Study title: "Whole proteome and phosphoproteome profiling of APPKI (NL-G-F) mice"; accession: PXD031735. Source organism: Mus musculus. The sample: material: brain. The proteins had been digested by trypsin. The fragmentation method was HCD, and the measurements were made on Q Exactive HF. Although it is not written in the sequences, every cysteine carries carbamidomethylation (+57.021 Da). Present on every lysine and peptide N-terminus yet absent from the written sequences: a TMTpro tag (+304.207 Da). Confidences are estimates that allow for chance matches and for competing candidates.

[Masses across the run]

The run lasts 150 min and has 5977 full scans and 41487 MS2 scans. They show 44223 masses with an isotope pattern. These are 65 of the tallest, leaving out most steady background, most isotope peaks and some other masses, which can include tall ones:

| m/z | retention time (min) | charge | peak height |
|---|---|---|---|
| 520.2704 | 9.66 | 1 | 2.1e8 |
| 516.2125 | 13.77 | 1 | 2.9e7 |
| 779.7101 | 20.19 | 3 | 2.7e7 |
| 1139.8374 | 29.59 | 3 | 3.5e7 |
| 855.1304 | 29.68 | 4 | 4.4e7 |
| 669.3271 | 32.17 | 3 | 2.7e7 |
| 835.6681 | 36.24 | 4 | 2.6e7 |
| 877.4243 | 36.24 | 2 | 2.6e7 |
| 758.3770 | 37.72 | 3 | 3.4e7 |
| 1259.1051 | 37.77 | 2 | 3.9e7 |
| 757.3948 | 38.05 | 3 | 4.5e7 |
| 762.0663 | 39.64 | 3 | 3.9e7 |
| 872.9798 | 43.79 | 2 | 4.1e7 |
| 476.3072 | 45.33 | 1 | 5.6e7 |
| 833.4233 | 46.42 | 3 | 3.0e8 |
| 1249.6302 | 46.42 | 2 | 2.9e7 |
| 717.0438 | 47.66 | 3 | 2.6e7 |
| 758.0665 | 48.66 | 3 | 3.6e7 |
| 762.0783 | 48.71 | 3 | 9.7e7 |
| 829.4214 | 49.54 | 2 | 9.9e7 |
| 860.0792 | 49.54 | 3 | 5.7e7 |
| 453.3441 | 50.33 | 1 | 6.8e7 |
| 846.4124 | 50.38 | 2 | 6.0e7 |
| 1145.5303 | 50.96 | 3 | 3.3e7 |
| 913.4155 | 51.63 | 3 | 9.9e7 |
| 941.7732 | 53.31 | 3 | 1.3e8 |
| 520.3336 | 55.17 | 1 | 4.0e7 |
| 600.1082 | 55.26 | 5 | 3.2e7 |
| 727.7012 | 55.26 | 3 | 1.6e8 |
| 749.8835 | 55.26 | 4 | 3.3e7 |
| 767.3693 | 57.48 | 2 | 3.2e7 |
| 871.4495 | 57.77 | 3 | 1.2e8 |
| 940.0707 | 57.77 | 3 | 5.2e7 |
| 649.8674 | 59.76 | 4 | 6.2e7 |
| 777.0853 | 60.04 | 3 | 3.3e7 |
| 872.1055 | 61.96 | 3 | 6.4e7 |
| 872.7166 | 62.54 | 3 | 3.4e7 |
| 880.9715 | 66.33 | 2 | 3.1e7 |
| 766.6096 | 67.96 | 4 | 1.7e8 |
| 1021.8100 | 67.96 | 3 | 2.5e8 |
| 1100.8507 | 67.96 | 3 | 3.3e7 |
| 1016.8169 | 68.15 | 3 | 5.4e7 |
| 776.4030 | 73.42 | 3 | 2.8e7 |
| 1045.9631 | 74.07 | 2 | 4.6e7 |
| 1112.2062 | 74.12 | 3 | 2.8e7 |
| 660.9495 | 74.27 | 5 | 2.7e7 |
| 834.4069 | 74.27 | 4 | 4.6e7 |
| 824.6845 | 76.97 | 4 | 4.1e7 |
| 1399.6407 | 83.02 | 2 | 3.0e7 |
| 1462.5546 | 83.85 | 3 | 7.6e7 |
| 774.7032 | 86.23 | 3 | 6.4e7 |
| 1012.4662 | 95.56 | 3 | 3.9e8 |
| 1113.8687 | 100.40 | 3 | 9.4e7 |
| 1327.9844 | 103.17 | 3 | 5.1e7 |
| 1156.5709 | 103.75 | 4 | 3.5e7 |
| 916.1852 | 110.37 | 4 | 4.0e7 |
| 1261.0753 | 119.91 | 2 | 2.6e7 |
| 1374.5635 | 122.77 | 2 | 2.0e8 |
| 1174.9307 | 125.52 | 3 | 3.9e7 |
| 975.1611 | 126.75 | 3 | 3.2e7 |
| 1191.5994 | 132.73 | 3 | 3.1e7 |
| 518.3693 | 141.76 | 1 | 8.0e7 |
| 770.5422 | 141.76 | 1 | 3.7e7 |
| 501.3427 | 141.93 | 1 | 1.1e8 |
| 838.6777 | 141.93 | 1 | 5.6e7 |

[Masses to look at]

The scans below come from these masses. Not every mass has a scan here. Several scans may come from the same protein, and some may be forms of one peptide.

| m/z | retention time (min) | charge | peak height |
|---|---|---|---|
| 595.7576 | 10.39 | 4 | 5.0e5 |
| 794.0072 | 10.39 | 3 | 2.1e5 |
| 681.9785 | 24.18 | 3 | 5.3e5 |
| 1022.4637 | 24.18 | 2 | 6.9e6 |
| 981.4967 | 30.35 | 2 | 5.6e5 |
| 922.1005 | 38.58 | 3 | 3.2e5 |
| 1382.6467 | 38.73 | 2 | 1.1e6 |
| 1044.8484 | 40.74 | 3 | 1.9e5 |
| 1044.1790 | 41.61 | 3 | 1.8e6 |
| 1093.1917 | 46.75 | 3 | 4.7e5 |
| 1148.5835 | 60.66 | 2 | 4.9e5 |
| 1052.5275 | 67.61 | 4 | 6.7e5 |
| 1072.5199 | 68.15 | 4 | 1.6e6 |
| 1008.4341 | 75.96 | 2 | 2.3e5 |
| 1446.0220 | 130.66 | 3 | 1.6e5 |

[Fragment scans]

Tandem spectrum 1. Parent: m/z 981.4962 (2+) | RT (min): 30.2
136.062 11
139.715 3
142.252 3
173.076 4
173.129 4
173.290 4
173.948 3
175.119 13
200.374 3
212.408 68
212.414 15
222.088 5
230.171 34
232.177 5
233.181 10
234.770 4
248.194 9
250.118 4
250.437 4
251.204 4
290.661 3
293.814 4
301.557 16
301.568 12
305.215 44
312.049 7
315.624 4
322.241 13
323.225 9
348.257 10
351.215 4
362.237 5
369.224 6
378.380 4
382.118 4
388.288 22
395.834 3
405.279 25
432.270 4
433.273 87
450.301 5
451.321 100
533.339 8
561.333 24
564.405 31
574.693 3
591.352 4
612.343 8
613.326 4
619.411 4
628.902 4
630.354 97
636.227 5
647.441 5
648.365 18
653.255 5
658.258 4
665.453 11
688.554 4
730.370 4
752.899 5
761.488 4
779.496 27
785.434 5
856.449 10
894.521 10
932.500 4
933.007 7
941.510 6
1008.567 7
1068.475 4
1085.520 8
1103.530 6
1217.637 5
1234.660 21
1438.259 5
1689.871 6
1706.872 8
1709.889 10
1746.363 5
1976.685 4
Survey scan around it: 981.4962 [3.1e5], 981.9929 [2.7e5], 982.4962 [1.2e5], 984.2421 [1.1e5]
Sequence: QQS(+79.97)PENDNTIK
Confidence: almost certain, 99%
Peak assignments: 305.215 tag ion; 405.279 a1; 433.273 b1; 451.321 y1; 533.339 a2; 561.333 b2; 564.405 y2; 630.354 b3-H3PO4; 647.441 y3-H2O; 665.453 y3; 761.488 y4-H2O; 779.496 y4; 856.449 b5-H3PO4; 894.521 y5; 932.500 precursor-H3PO4++; 933.007 precursor-H3PO4++ isotope; 1008.567 y6; 1068.475 b6; 1085.520 b7-H3PO4; 1217.637 y8-NH3; 1234.660 y8

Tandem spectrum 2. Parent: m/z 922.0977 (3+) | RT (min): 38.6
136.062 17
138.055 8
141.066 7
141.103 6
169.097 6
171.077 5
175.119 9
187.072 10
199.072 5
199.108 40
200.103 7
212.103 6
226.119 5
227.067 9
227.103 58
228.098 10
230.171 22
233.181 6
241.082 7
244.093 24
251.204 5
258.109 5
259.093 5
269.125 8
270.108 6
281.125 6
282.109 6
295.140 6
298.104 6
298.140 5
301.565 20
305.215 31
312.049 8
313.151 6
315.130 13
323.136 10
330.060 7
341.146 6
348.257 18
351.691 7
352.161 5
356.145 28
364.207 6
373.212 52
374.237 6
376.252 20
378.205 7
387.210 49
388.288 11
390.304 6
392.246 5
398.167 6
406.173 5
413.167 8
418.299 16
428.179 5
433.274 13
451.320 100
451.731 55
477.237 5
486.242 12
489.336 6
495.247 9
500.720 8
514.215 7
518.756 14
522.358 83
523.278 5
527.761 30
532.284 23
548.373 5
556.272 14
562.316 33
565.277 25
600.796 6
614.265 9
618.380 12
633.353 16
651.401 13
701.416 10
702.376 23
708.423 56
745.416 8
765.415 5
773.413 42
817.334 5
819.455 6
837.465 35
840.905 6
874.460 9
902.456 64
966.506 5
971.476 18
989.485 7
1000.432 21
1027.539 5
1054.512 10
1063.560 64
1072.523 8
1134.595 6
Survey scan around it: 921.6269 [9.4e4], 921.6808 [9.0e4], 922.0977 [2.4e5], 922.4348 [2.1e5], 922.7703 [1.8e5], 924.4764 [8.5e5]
Sequence: AGEAS(+79.97)AESTGAADGAAPEEGEAK
Confidence: almost certain, 99%
Peak assignments: 141.103 internal AP-CO; 169.097 internal AP; 187.072 internal GE; 199.108 internal PE-CO; 200.103 internal GAA; 227.103 internal PE; 241.082 internal EE-H2O; 244.093 internal ADG; 258.109 internal GEA; 259.093 internal EE; 298.140 internal APE; 305.215 tag ion; 315.130 internal GAAD; 348.257 a1; 356.145 internal PEE; 376.252 b1; 413.167 internal PEEG; 433.274 b2; 451.320 y1; 522.358 y2; 523.278 y7-H2O++; 532.284 y7++; 562.316 b3; 633.353 b4; 651.401 y3; 702.376 b5-H3PO4; 708.423 y4; 773.413 b6-H3PO4; 819.455 y5-H2O; 837.465 y5; 902.456 b7-H3PO4; 966.506 y6; 989.485 b8-H3PO4; 1000.432 b7; 1063.560 y7; 1134.595 y8

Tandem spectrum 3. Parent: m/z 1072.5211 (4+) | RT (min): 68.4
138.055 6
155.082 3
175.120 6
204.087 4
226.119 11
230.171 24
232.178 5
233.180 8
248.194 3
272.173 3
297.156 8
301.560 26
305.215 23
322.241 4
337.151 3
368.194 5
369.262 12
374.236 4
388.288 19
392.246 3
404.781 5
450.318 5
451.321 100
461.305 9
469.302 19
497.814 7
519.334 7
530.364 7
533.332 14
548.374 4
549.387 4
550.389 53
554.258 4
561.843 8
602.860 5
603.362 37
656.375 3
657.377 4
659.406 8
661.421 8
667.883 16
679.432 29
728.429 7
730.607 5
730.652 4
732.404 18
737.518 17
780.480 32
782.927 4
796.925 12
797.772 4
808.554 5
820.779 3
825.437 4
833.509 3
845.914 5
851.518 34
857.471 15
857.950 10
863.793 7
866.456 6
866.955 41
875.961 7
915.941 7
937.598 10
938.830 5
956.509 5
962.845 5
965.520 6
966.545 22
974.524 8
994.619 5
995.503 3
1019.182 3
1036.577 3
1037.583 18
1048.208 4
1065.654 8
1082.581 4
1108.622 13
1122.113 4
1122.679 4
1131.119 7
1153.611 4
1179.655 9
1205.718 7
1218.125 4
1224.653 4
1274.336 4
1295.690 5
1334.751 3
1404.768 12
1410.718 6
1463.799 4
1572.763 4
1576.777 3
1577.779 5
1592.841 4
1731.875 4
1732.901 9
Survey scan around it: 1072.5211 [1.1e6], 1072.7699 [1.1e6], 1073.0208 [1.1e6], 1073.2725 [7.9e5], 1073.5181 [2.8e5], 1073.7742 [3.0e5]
Sequence: KAEGAGT(+79.97)EEEGT(+79.97)PKES(+79.97)EPQAAADATEVK
Confidence: almost certain, 99%
Peak assignments: 226.119 internal PQ; 297.156 internal PQA; 305.215 tag ion; 368.194 internal PQAA; 369.262 b1++; 404.781 b2++; 451.321 y1; 469.302 b3++; 497.814 b4++; 530.364 internal PK; 533.332 b5++; 550.389 y2; 554.258 internal PQAAAD; 561.843 b6++; 603.362 b7-H3PO4++; 659.406 internal PKE; 661.421 y3-H2O; 667.883 b8-H3PO4++; 679.432 y3; 732.404 b9-H3PO4++; 737.518 b1; 780.480 y4; 796.925 b10-H3PO4++; 808.554 b2; 825.437 b11-H3PO4++; 833.509 y5-H2O; 845.914 b10++; 851.518 y5; 915.941 b12-H3PO4++; 937.598 b3; 966.545 y6; 994.619 b4; 1037.583 y7; 1065.654 b5; 1108.622 y8; 1122.679 b6; 1131.119 y16-H3PO4++; 1179.655 y9; 1205.718 b7-H3PO4; 1334.751 b8-H3PO4; 1404.768 y11; 1463.799 b9-H3PO4; 1592.841 b10-H3PO4; 1731.875 y14-H3PO4

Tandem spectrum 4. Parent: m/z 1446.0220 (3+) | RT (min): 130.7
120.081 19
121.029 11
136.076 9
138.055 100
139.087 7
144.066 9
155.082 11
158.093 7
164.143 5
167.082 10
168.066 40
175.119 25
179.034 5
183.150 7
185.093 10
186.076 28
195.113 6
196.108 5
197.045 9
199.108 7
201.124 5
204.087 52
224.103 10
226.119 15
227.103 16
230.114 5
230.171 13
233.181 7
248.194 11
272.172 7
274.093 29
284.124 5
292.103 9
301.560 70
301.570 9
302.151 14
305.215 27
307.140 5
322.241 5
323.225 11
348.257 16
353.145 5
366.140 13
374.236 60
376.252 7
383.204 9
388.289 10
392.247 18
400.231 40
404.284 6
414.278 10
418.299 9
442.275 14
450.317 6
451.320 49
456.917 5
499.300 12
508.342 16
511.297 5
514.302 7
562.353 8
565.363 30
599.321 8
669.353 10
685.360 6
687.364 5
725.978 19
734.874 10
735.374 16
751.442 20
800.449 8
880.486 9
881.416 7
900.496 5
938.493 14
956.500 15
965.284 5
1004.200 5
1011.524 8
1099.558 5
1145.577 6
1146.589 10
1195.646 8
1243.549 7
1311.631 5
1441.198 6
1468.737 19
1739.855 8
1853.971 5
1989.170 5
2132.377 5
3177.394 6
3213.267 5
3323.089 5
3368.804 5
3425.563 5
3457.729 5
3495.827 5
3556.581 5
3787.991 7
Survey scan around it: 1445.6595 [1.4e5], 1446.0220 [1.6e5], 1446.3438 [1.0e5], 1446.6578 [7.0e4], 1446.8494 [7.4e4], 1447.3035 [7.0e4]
Sequence: HSSSGGQAFPS(+79.97)PGFLVIS(+79.97)PSAFTAAPPEGTSSSNIVPQR at M+2
Confidence: less likely, 10%
Other contenders: HSSS(+79.97)GGQAFPSPGFLVIS(+79.97)PSAFTAAPPEGTSSSNIVPQR at M+2 [less likely, 5%]; HS(+79.97)SSGGQAFPSPGFLVIS(+79.97)PSAFTAAPPEGTSSSNIVPQR at M+2 [less likely, 5%]; HSSS(+79.97)GGQAFPS(+79.97)PGFLVISPSAFTAAPPEGTSSSNIVPQR at M+2 [less likely, 5%]
Peak assignments (best match): 120.081 immonium F; 158.093 y1-NH3; 175.119 y1; 305.215 tag ion; 383.204 y3-NH3; 400.231 y3; 414.278 a1; 442.275 b1; 499.300 y4; 511.297 b2-H2O; 685.360 b4-H2O; 734.874 y14++; 735.374 y14++ isotope; 900.496 y8; 1468.737 y14

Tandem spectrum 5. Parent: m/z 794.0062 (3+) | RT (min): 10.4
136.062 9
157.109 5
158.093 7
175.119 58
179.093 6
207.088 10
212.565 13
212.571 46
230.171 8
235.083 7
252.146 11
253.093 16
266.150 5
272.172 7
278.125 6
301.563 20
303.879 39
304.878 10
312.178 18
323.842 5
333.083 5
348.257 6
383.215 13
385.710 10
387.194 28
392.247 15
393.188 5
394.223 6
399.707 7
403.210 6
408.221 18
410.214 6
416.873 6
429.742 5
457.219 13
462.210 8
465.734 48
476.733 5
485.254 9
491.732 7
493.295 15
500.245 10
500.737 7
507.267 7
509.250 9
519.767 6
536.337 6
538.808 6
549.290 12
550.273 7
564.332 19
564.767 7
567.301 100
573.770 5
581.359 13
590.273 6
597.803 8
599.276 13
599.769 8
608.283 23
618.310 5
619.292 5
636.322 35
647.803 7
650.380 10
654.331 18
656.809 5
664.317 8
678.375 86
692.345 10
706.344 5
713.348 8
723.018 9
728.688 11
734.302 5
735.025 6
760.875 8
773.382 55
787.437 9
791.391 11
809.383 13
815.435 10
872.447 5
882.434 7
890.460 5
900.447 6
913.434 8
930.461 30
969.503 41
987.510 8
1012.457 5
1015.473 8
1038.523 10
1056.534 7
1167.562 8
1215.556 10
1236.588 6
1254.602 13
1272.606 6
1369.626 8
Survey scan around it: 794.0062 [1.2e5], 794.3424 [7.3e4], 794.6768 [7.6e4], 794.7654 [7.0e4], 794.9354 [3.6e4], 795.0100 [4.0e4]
Sequence: STANHDS(+79.97)ESPVHS(+79.97)PSAHR
Confidence: about even, 50%
Other contenders: STANHDSES(+79.97)PVHS(+79.97)PSAHR [about even, 45%]
Peak assignments (best match): 157.109 y1-H2O; 158.093 y1-NH3; 175.119 y1; 253.093 internal HD; 312.178 y2; 383.215 y3; 387.194 y7-H3PO4++; 392.247 b1; 393.188 internal PSAH; 399.707 b5-NH3++; 408.221 b5++; 457.219 b6-NH3++; 465.734 b6++; 485.254 y9-H3PO4++; 493.295 b2; 500.245 b7-H3PO4++; 536.337 a3; 549.290 y5-H2O; 550.273 y5-NH3; 564.332 b3; 564.767 b8-H3PO4++; 567.301 y5; 608.283 b9-H3PO4++; 636.322 y6-H3PO4; 650.380 a4; 656.809 b10-H3PO4++; 678.375 b4; 706.344 b11-H3PO4++; 734.302 y6; 773.382 y7-H3PO4; 787.437 a5; 815.435 b5; 872.447 y8-H3PO4; 913.434 b6-NH3; 930.461 b6; 969.503 y9-H3PO4; 1056.534 y10-H3PO4; 1215.556 b9-H3PO4

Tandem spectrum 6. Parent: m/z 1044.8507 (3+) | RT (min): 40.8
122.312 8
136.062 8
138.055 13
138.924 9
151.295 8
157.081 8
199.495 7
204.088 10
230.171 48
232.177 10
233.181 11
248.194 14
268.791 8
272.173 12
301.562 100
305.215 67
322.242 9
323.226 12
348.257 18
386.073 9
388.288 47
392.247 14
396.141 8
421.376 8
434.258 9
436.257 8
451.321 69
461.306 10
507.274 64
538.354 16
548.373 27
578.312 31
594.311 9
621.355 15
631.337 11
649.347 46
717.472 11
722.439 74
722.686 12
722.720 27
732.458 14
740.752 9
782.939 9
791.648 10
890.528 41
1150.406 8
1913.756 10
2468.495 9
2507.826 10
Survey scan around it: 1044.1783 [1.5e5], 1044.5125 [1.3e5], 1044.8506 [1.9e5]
Sequence: SDAAPAAS(+79.97)DSKPS(+79.97)SAEPAPSSK at M+2
Confidence: less likely, 25%
Other contenders: SDAAPAAS(+79.97)DSKPSS(+79.97)AEPAPSSK at M+2 [less likely, 25%]; SDAAPAASDS(+79.97)KPSS(+79.97)AEPAPSSK at M+2 [less likely, 10%]; SDAAPAASDS(+79.97)KPS(+79.97)SAEPAPSSK at M+2 [less likely, 10%]
Peak assignments (best match): 305.215 tag ion; 392.247 b1; 451.321 y1; 507.274 b2; 538.354 y2; 578.312 b3; 621.355 a4; 631.337 b4-H2O; 649.347 b4; 722.439 y4; 890.528 y6

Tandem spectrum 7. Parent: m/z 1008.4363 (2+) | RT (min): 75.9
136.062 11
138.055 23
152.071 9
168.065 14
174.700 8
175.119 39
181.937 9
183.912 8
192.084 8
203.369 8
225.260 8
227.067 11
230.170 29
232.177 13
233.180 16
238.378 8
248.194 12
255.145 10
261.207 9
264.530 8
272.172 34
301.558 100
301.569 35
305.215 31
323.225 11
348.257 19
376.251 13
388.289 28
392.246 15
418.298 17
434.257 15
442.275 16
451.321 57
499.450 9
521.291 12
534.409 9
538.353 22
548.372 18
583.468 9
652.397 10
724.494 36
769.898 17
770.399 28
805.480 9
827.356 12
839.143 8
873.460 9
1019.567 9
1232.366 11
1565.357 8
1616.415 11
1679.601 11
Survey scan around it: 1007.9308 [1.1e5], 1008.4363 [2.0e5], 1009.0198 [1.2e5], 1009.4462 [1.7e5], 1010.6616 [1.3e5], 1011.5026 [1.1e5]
Sequence: no confident match

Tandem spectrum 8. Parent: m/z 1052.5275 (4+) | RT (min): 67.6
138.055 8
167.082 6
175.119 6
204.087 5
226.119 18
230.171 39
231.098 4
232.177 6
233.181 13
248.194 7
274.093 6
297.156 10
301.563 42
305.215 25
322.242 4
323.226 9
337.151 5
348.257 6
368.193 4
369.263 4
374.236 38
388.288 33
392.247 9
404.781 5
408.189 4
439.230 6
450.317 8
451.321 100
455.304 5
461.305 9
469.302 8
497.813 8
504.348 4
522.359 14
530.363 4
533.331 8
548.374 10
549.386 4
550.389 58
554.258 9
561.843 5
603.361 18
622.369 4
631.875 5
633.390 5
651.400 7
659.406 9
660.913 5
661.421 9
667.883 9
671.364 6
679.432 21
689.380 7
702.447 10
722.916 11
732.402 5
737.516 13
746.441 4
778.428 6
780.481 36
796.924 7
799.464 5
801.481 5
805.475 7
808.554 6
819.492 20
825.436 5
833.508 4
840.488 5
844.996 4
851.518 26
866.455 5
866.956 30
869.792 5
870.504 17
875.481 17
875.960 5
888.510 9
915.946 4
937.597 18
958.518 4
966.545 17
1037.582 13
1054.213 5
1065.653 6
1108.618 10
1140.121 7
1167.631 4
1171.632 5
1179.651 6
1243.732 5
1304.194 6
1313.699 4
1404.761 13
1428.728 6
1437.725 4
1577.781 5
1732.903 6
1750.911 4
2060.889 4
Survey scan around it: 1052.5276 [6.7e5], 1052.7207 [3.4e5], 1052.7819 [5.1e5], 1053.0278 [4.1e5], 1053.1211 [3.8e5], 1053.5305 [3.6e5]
Relative to scan 3, the neutral mass is about 79.97 Da lighter. The peaks in common include scan 3's y3, y4, y5, y6, y7, y8, y9 and y11.
Sequence: KAEGAGT(+79.97)EEEGT(+79.97)PKESEPQAAADATEVK
Confidence: about even, 60%
Other contenders: KAEGAGT(+79.97)EEEGTPKES(+79.97)EPQAAADATEVK [about even, 40%]
Peak assignments (best match): 226.119 internal PQ; 231.098 internal TE; 297.156 internal PQA; 305.215 tag ion; 368.193 internal PQAA; 369.263 b1++; 404.781 b2++; 439.230 internal PQAAA; 451.321 y1; 469.302 b3++; 497.813 b4++; 530.363 internal PK; 533.331 b5++; 550.389 y2; 554.258 internal PQAAAD; 561.843 b6++; 603.361 b7-H3PO4++; 659.406 internal PKE; 661.421 y3-H2O; 667.883 b8-H3PO4++; 679.432 y3; 732.402 b9-H3PO4++; 737.516 b1; 746.441 internal PKES; 778.428 internal KESE; 780.481 y4; 796.924 b10-H3PO4++; 808.554 b2; 825.436 b11-H3PO4++; 833.508 y5-H2O; 851.518 y5; 875.481 internal PKESE; 915.946 b12-H3PO4++; 937.597 b3; 966.545 y6; 1037.582 y7; 1065.653 b5; 1108.618 y8; 1140.121 y16++; 1179.651 y9; 1404.761 y11

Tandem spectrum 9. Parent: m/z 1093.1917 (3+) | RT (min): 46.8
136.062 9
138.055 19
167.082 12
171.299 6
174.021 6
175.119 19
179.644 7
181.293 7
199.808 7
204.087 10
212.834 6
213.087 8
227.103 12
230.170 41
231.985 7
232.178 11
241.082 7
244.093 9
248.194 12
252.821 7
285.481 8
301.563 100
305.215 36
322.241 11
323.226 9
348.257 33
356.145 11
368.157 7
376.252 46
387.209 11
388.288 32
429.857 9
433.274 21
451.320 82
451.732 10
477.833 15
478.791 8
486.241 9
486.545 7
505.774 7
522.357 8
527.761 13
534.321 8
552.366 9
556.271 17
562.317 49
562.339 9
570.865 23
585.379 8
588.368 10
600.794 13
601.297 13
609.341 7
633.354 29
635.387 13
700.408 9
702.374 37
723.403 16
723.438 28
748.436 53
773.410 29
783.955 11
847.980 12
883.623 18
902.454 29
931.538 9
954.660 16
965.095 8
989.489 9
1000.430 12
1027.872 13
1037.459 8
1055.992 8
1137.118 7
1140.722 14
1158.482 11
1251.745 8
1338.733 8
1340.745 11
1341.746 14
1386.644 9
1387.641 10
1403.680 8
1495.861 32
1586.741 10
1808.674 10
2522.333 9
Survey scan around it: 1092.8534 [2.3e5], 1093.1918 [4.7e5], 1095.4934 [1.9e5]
Sequence: AGEAS(+79.97)AEST(+79.97)GAADGAAPEEGEAKK at M+1
Confidence: highly likely, 90%
Other contenders: AGEAS(+79.97)AES(+79.97)TGAADGAAPEEGEAKK at M+1 [less likely, 10%]
Peak assignments (best match): 227.103 internal PE; 244.093 internal ADG; 305.215 tag ion; 348.257 a1; 356.145 internal PEE; 376.252 b1; 433.274 b2; 451.320 y1; 477.833 y3++; 534.321 a3; 562.317 b3; 570.865 y5++; 633.354 b4; 635.387 y6++; 702.374 b5-H3PO4; 748.436 y8++; 773.410 b6-H3PO4; 783.955 y9++; 847.980 y11++; 883.623 y2; 902.454 b7-H3PO4; 954.660 y3; 989.489 b8-H3PO4; 1000.430 b7; 1140.722 y5; 1495.861 y8

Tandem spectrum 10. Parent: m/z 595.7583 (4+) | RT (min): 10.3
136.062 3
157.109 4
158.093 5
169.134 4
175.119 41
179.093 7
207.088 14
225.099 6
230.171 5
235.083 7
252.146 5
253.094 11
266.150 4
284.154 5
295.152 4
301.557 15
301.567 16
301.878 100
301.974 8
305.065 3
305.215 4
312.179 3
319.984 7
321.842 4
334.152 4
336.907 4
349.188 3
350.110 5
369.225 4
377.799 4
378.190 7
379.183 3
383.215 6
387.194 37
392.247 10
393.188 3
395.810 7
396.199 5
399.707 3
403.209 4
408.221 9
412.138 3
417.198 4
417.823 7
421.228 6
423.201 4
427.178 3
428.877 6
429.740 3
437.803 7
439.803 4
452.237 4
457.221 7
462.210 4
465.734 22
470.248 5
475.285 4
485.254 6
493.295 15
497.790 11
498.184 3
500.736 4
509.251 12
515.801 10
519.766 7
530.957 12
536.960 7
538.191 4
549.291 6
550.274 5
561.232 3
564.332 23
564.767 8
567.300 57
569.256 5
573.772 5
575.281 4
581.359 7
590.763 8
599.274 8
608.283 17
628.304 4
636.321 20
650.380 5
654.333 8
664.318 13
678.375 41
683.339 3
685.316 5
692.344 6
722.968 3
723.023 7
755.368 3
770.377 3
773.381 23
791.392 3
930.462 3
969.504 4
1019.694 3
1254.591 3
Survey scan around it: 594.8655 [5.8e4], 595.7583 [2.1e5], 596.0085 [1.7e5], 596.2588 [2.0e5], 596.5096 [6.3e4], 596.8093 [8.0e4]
Sequence: STANHDSES(+79.97)PVHS(+79.97)PSAHR
Confidence: highly likely, 95%
Peak assignments: 157.109 y1-H2O; 158.093 y1-NH3; 175.119 y1; 225.099 internal HD-CO; 253.094 internal HD; 284.154 y5++; 295.152 y2-NH3; 305.065 internal HS(+79.97); 305.215 tag ion; 312.179 y2; 383.215 y3; 387.194 y7-H3PO4++; 392.247 b1; 393.188 internal PSAH; 399.707 b5-NH3++; 408.221 b5++; 427.178 y7-H2O++; 452.237 y4-H2O; 457.221 b6-NH3++; 465.734 b6++; 470.248 y4; 475.285 b2-H2O; 485.254 y9-H3PO4++; 493.295 b2; 500.736 b7-NH3++; 509.251 b7++; 549.291 y5-H2O; 550.274 y5-NH3; 564.332 b3; 564.767 b8-H2O++; 567.300 y5; 573.772 b8++; 608.283 b9-H3PO4++; 636.321 y6-H3PO4; 650.380 a4; 678.375 b4; 773.381 y7-H3PO4; 930.462 b6; 969.504 y9-H3PO4

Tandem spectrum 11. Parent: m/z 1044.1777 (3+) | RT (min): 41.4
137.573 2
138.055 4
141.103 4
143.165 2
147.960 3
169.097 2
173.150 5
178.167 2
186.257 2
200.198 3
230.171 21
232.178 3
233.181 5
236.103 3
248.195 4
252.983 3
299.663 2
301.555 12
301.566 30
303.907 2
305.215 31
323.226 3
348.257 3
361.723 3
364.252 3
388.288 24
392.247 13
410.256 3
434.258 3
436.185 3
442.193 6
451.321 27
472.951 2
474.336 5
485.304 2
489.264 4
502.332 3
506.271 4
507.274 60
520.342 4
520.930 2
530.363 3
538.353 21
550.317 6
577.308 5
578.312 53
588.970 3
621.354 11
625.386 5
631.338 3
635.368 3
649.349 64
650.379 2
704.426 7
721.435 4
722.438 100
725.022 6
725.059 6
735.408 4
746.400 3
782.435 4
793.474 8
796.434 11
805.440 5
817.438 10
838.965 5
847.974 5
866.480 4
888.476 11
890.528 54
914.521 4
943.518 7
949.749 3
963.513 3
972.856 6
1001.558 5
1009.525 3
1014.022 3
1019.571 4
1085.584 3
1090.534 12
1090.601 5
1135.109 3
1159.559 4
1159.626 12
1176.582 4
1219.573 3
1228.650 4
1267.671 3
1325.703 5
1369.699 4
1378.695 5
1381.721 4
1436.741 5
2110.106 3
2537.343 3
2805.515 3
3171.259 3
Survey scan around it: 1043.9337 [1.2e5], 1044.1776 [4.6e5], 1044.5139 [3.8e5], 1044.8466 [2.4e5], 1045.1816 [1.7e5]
Sequence: SDAAPAASDS(+79.97)KPSS(+79.97)AEPAPSSK
Confidence: about even, 45%
Other contenders: SDAAPAASDSKPS(+79.97)S(+79.97)AEPAPSSK [about even, 40%]; SDAAPAASDS(+79.97)KPS(+79.97)SAEPAPSSK [less likely, 10%]
Peak assignments (best match): 141.103 internal AP-CO; 169.097 internal AP; 305.215 tag ion; 361.723 y4++; 364.252 a1; 392.247 b1; 442.193 internal PAASD; 451.321 y1; 489.264 b2-H2O; 507.274 b2; 520.342 y2-H2O; 530.363 internal KP; 538.353 y2; 550.317 a3; 578.312 b3; 621.354 a4; 625.386 y3; 631.338 b4-H2O; 649.349 b4; 704.426 y4-H2O; 722.438 y4; 746.400 b5; 793.474 y5; 796.434 b11-H3PO4++; 817.438 b6; 888.476 b7; 890.528 y6; 1001.558 y7-H2O; 1019.571 y7; 1090.534 b9; 1090.601 y8; 1159.559 b10-H3PO4; 1159.626 y9-H3PO4

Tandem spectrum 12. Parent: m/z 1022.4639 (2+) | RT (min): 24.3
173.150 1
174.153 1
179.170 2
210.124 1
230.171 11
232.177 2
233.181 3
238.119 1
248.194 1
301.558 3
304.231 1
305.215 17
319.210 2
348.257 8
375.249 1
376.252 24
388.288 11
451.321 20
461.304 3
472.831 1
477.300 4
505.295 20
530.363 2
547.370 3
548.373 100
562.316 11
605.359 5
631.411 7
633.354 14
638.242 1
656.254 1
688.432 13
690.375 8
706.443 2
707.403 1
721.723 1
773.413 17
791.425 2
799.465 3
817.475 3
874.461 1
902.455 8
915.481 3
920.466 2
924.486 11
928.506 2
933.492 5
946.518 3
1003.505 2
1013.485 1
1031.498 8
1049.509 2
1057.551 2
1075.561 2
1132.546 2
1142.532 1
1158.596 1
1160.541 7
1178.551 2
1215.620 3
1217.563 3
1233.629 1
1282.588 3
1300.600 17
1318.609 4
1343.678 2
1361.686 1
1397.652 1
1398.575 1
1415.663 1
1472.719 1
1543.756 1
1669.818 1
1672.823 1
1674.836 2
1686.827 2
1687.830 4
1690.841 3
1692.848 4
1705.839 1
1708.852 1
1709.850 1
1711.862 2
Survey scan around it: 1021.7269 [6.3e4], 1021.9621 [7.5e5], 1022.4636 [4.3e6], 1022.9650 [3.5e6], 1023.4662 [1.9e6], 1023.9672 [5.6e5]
Sequence: AEGAGT(+79.97)EEEGT(+79.97)PK
Confidence: almost certain, 99%
Peak assignments: 305.215 tag ion; 348.257 a1; 376.252 b1; 451.321 y1; 477.300 a2; 505.295 b2; 530.363 y2-H2O; 548.373 y2; 562.316 b3; 605.359 a4; 631.411 y3-H3PO4; 633.354 b4; 688.432 y4-H3PO4; 690.375 b5; 773.413 b6-H3PO4; 817.475 y5-H3PO4; 902.455 b7-H3PO4; 946.518 y6-H3PO4; 1031.498 b8-H3PO4; 1075.561 y7-H3PO4; 1160.541 b9-H3PO4; 1217.563 b10-H3PO4; 1398.575 b11-H3PO4

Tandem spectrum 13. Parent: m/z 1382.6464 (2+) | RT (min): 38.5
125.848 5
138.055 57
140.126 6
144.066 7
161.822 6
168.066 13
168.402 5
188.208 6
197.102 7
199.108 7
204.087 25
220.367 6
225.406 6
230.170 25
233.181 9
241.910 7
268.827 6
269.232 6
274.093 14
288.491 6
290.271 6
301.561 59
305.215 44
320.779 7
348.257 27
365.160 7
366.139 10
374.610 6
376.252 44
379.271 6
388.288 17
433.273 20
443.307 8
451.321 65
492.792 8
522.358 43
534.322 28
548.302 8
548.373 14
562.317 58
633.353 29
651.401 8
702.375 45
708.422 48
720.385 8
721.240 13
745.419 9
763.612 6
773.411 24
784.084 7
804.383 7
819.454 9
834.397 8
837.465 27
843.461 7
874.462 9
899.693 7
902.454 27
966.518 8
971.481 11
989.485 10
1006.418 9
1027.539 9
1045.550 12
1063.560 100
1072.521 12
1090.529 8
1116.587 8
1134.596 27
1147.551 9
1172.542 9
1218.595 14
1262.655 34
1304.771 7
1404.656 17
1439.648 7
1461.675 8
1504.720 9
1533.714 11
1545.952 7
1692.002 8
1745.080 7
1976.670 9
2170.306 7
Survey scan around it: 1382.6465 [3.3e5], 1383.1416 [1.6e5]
Same neutral mass as scan 2, in a different charge state and at about the same time. Shared peaks include scan 2's b4, y1, y2, y3, y4, y5, y7 and y8.
Sequence: AGEAS(+79.97)AESTGAADGAAPEEGEAK
Confidence: about even, 60%
Other contenders: AGEASAES(+79.97)TGAADGAAPEEGEAK [less likely, 35%]; AGEASAEST(+79.97)GAADGAAPEEGEAK [less likely, 5%]
Peak assignments (best match): 305.215 tag ion; 348.257 a1; 376.252 b1; 433.273 b2; 451.321 y1; 522.358 y2; 534.322 a3; 562.317 b3; 633.353 b4; 651.401 y3; 702.375 b5-H3PO4; 708.422 y4; 773.411 b6-H3PO4; 819.454 y5-H2O; 837.465 y5; 902.454 b7-H3PO4; 989.485 b8-H3PO4; 1045.550 y7-H2O; 1063.560 y7; 1090.529 b9-H3PO4; 1116.587 y8-H2O; 1134.596 y8; 1147.551 b10-H3PO4; 1218.595 b11-H3PO4; 1262.655 y10; 1404.656 b13-H3PO4; 1461.675 b14-H3PO4

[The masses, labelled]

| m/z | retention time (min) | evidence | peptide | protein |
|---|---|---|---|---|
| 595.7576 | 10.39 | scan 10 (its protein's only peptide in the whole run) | STANHDSES(+79.97)PVHS(+79.97)PSAHR | Lyst (rests on one peptide) |
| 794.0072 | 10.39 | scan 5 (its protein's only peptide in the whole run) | STANHDS(+79.97)ESPVHS(+79.97)PSAHR (site uncertain) | Lyst (rests on one peptide) |
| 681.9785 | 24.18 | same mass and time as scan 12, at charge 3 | AEGAGT(+79.97)EEEGT(+79.97)PK | Basp1 |
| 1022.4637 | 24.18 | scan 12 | AEGAGT(+79.97)EEEGT(+79.97)PK | Basp1 |
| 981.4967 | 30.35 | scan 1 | QQS(+79.97)PENDNTIK | Unc79 |
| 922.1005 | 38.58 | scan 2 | AGEAS(+79.97)AESTGAADGAAPEEGEAK | Basp1 |
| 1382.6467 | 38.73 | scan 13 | AGEAS(+79.97)AESTGAADGAAPEEGEAK (site uncertain) | Basp1 |
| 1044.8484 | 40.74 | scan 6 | SDAAPAAS(+79.97)DSKPS(+79.97)SAEPAPSSK at M+2 (only a guess) | Basp1, if the peptide is right |
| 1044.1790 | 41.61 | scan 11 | SDAAPAASDS(+79.97)KPSS(+79.97)AEPAPSSK (site uncertain) | Basp1 |
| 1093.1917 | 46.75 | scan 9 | AGEAS(+79.97)AEST(+79.97)GAADGAAPEEGEAKK at M+1 (site uncertain) | Basp1 |
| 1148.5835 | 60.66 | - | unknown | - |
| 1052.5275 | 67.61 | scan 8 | KAEGAGT(+79.97)EEEGT(+79.97)PKESEPQAAADATEVK (site uncertain) | Basp1 |
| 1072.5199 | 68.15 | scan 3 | KAEGAGT(+79.97)EEEGT(+79.97)PKES(+79.97)EPQAAADATEVK | Basp1 |
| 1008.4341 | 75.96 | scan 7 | unknown | - |
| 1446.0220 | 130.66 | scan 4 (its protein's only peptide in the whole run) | HSSSGGQAFPS(+79.97)PGFLVIS(+79.97)PSAFTAAPPEGTSSSNIVPQR at M+2 (only a guess) | Lyst, if the peptide is right (rests on one peptide) |

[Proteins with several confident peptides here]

- Scans 2, 3, 8, 9, 11, 12 and 13: 5 peptides of Brain acid soluble protein 1 (Basp1, Q91XV3). These scans cover residues 25-52, 124-147 and 160-181 of its 226 residues. Scan 6 may belong here too.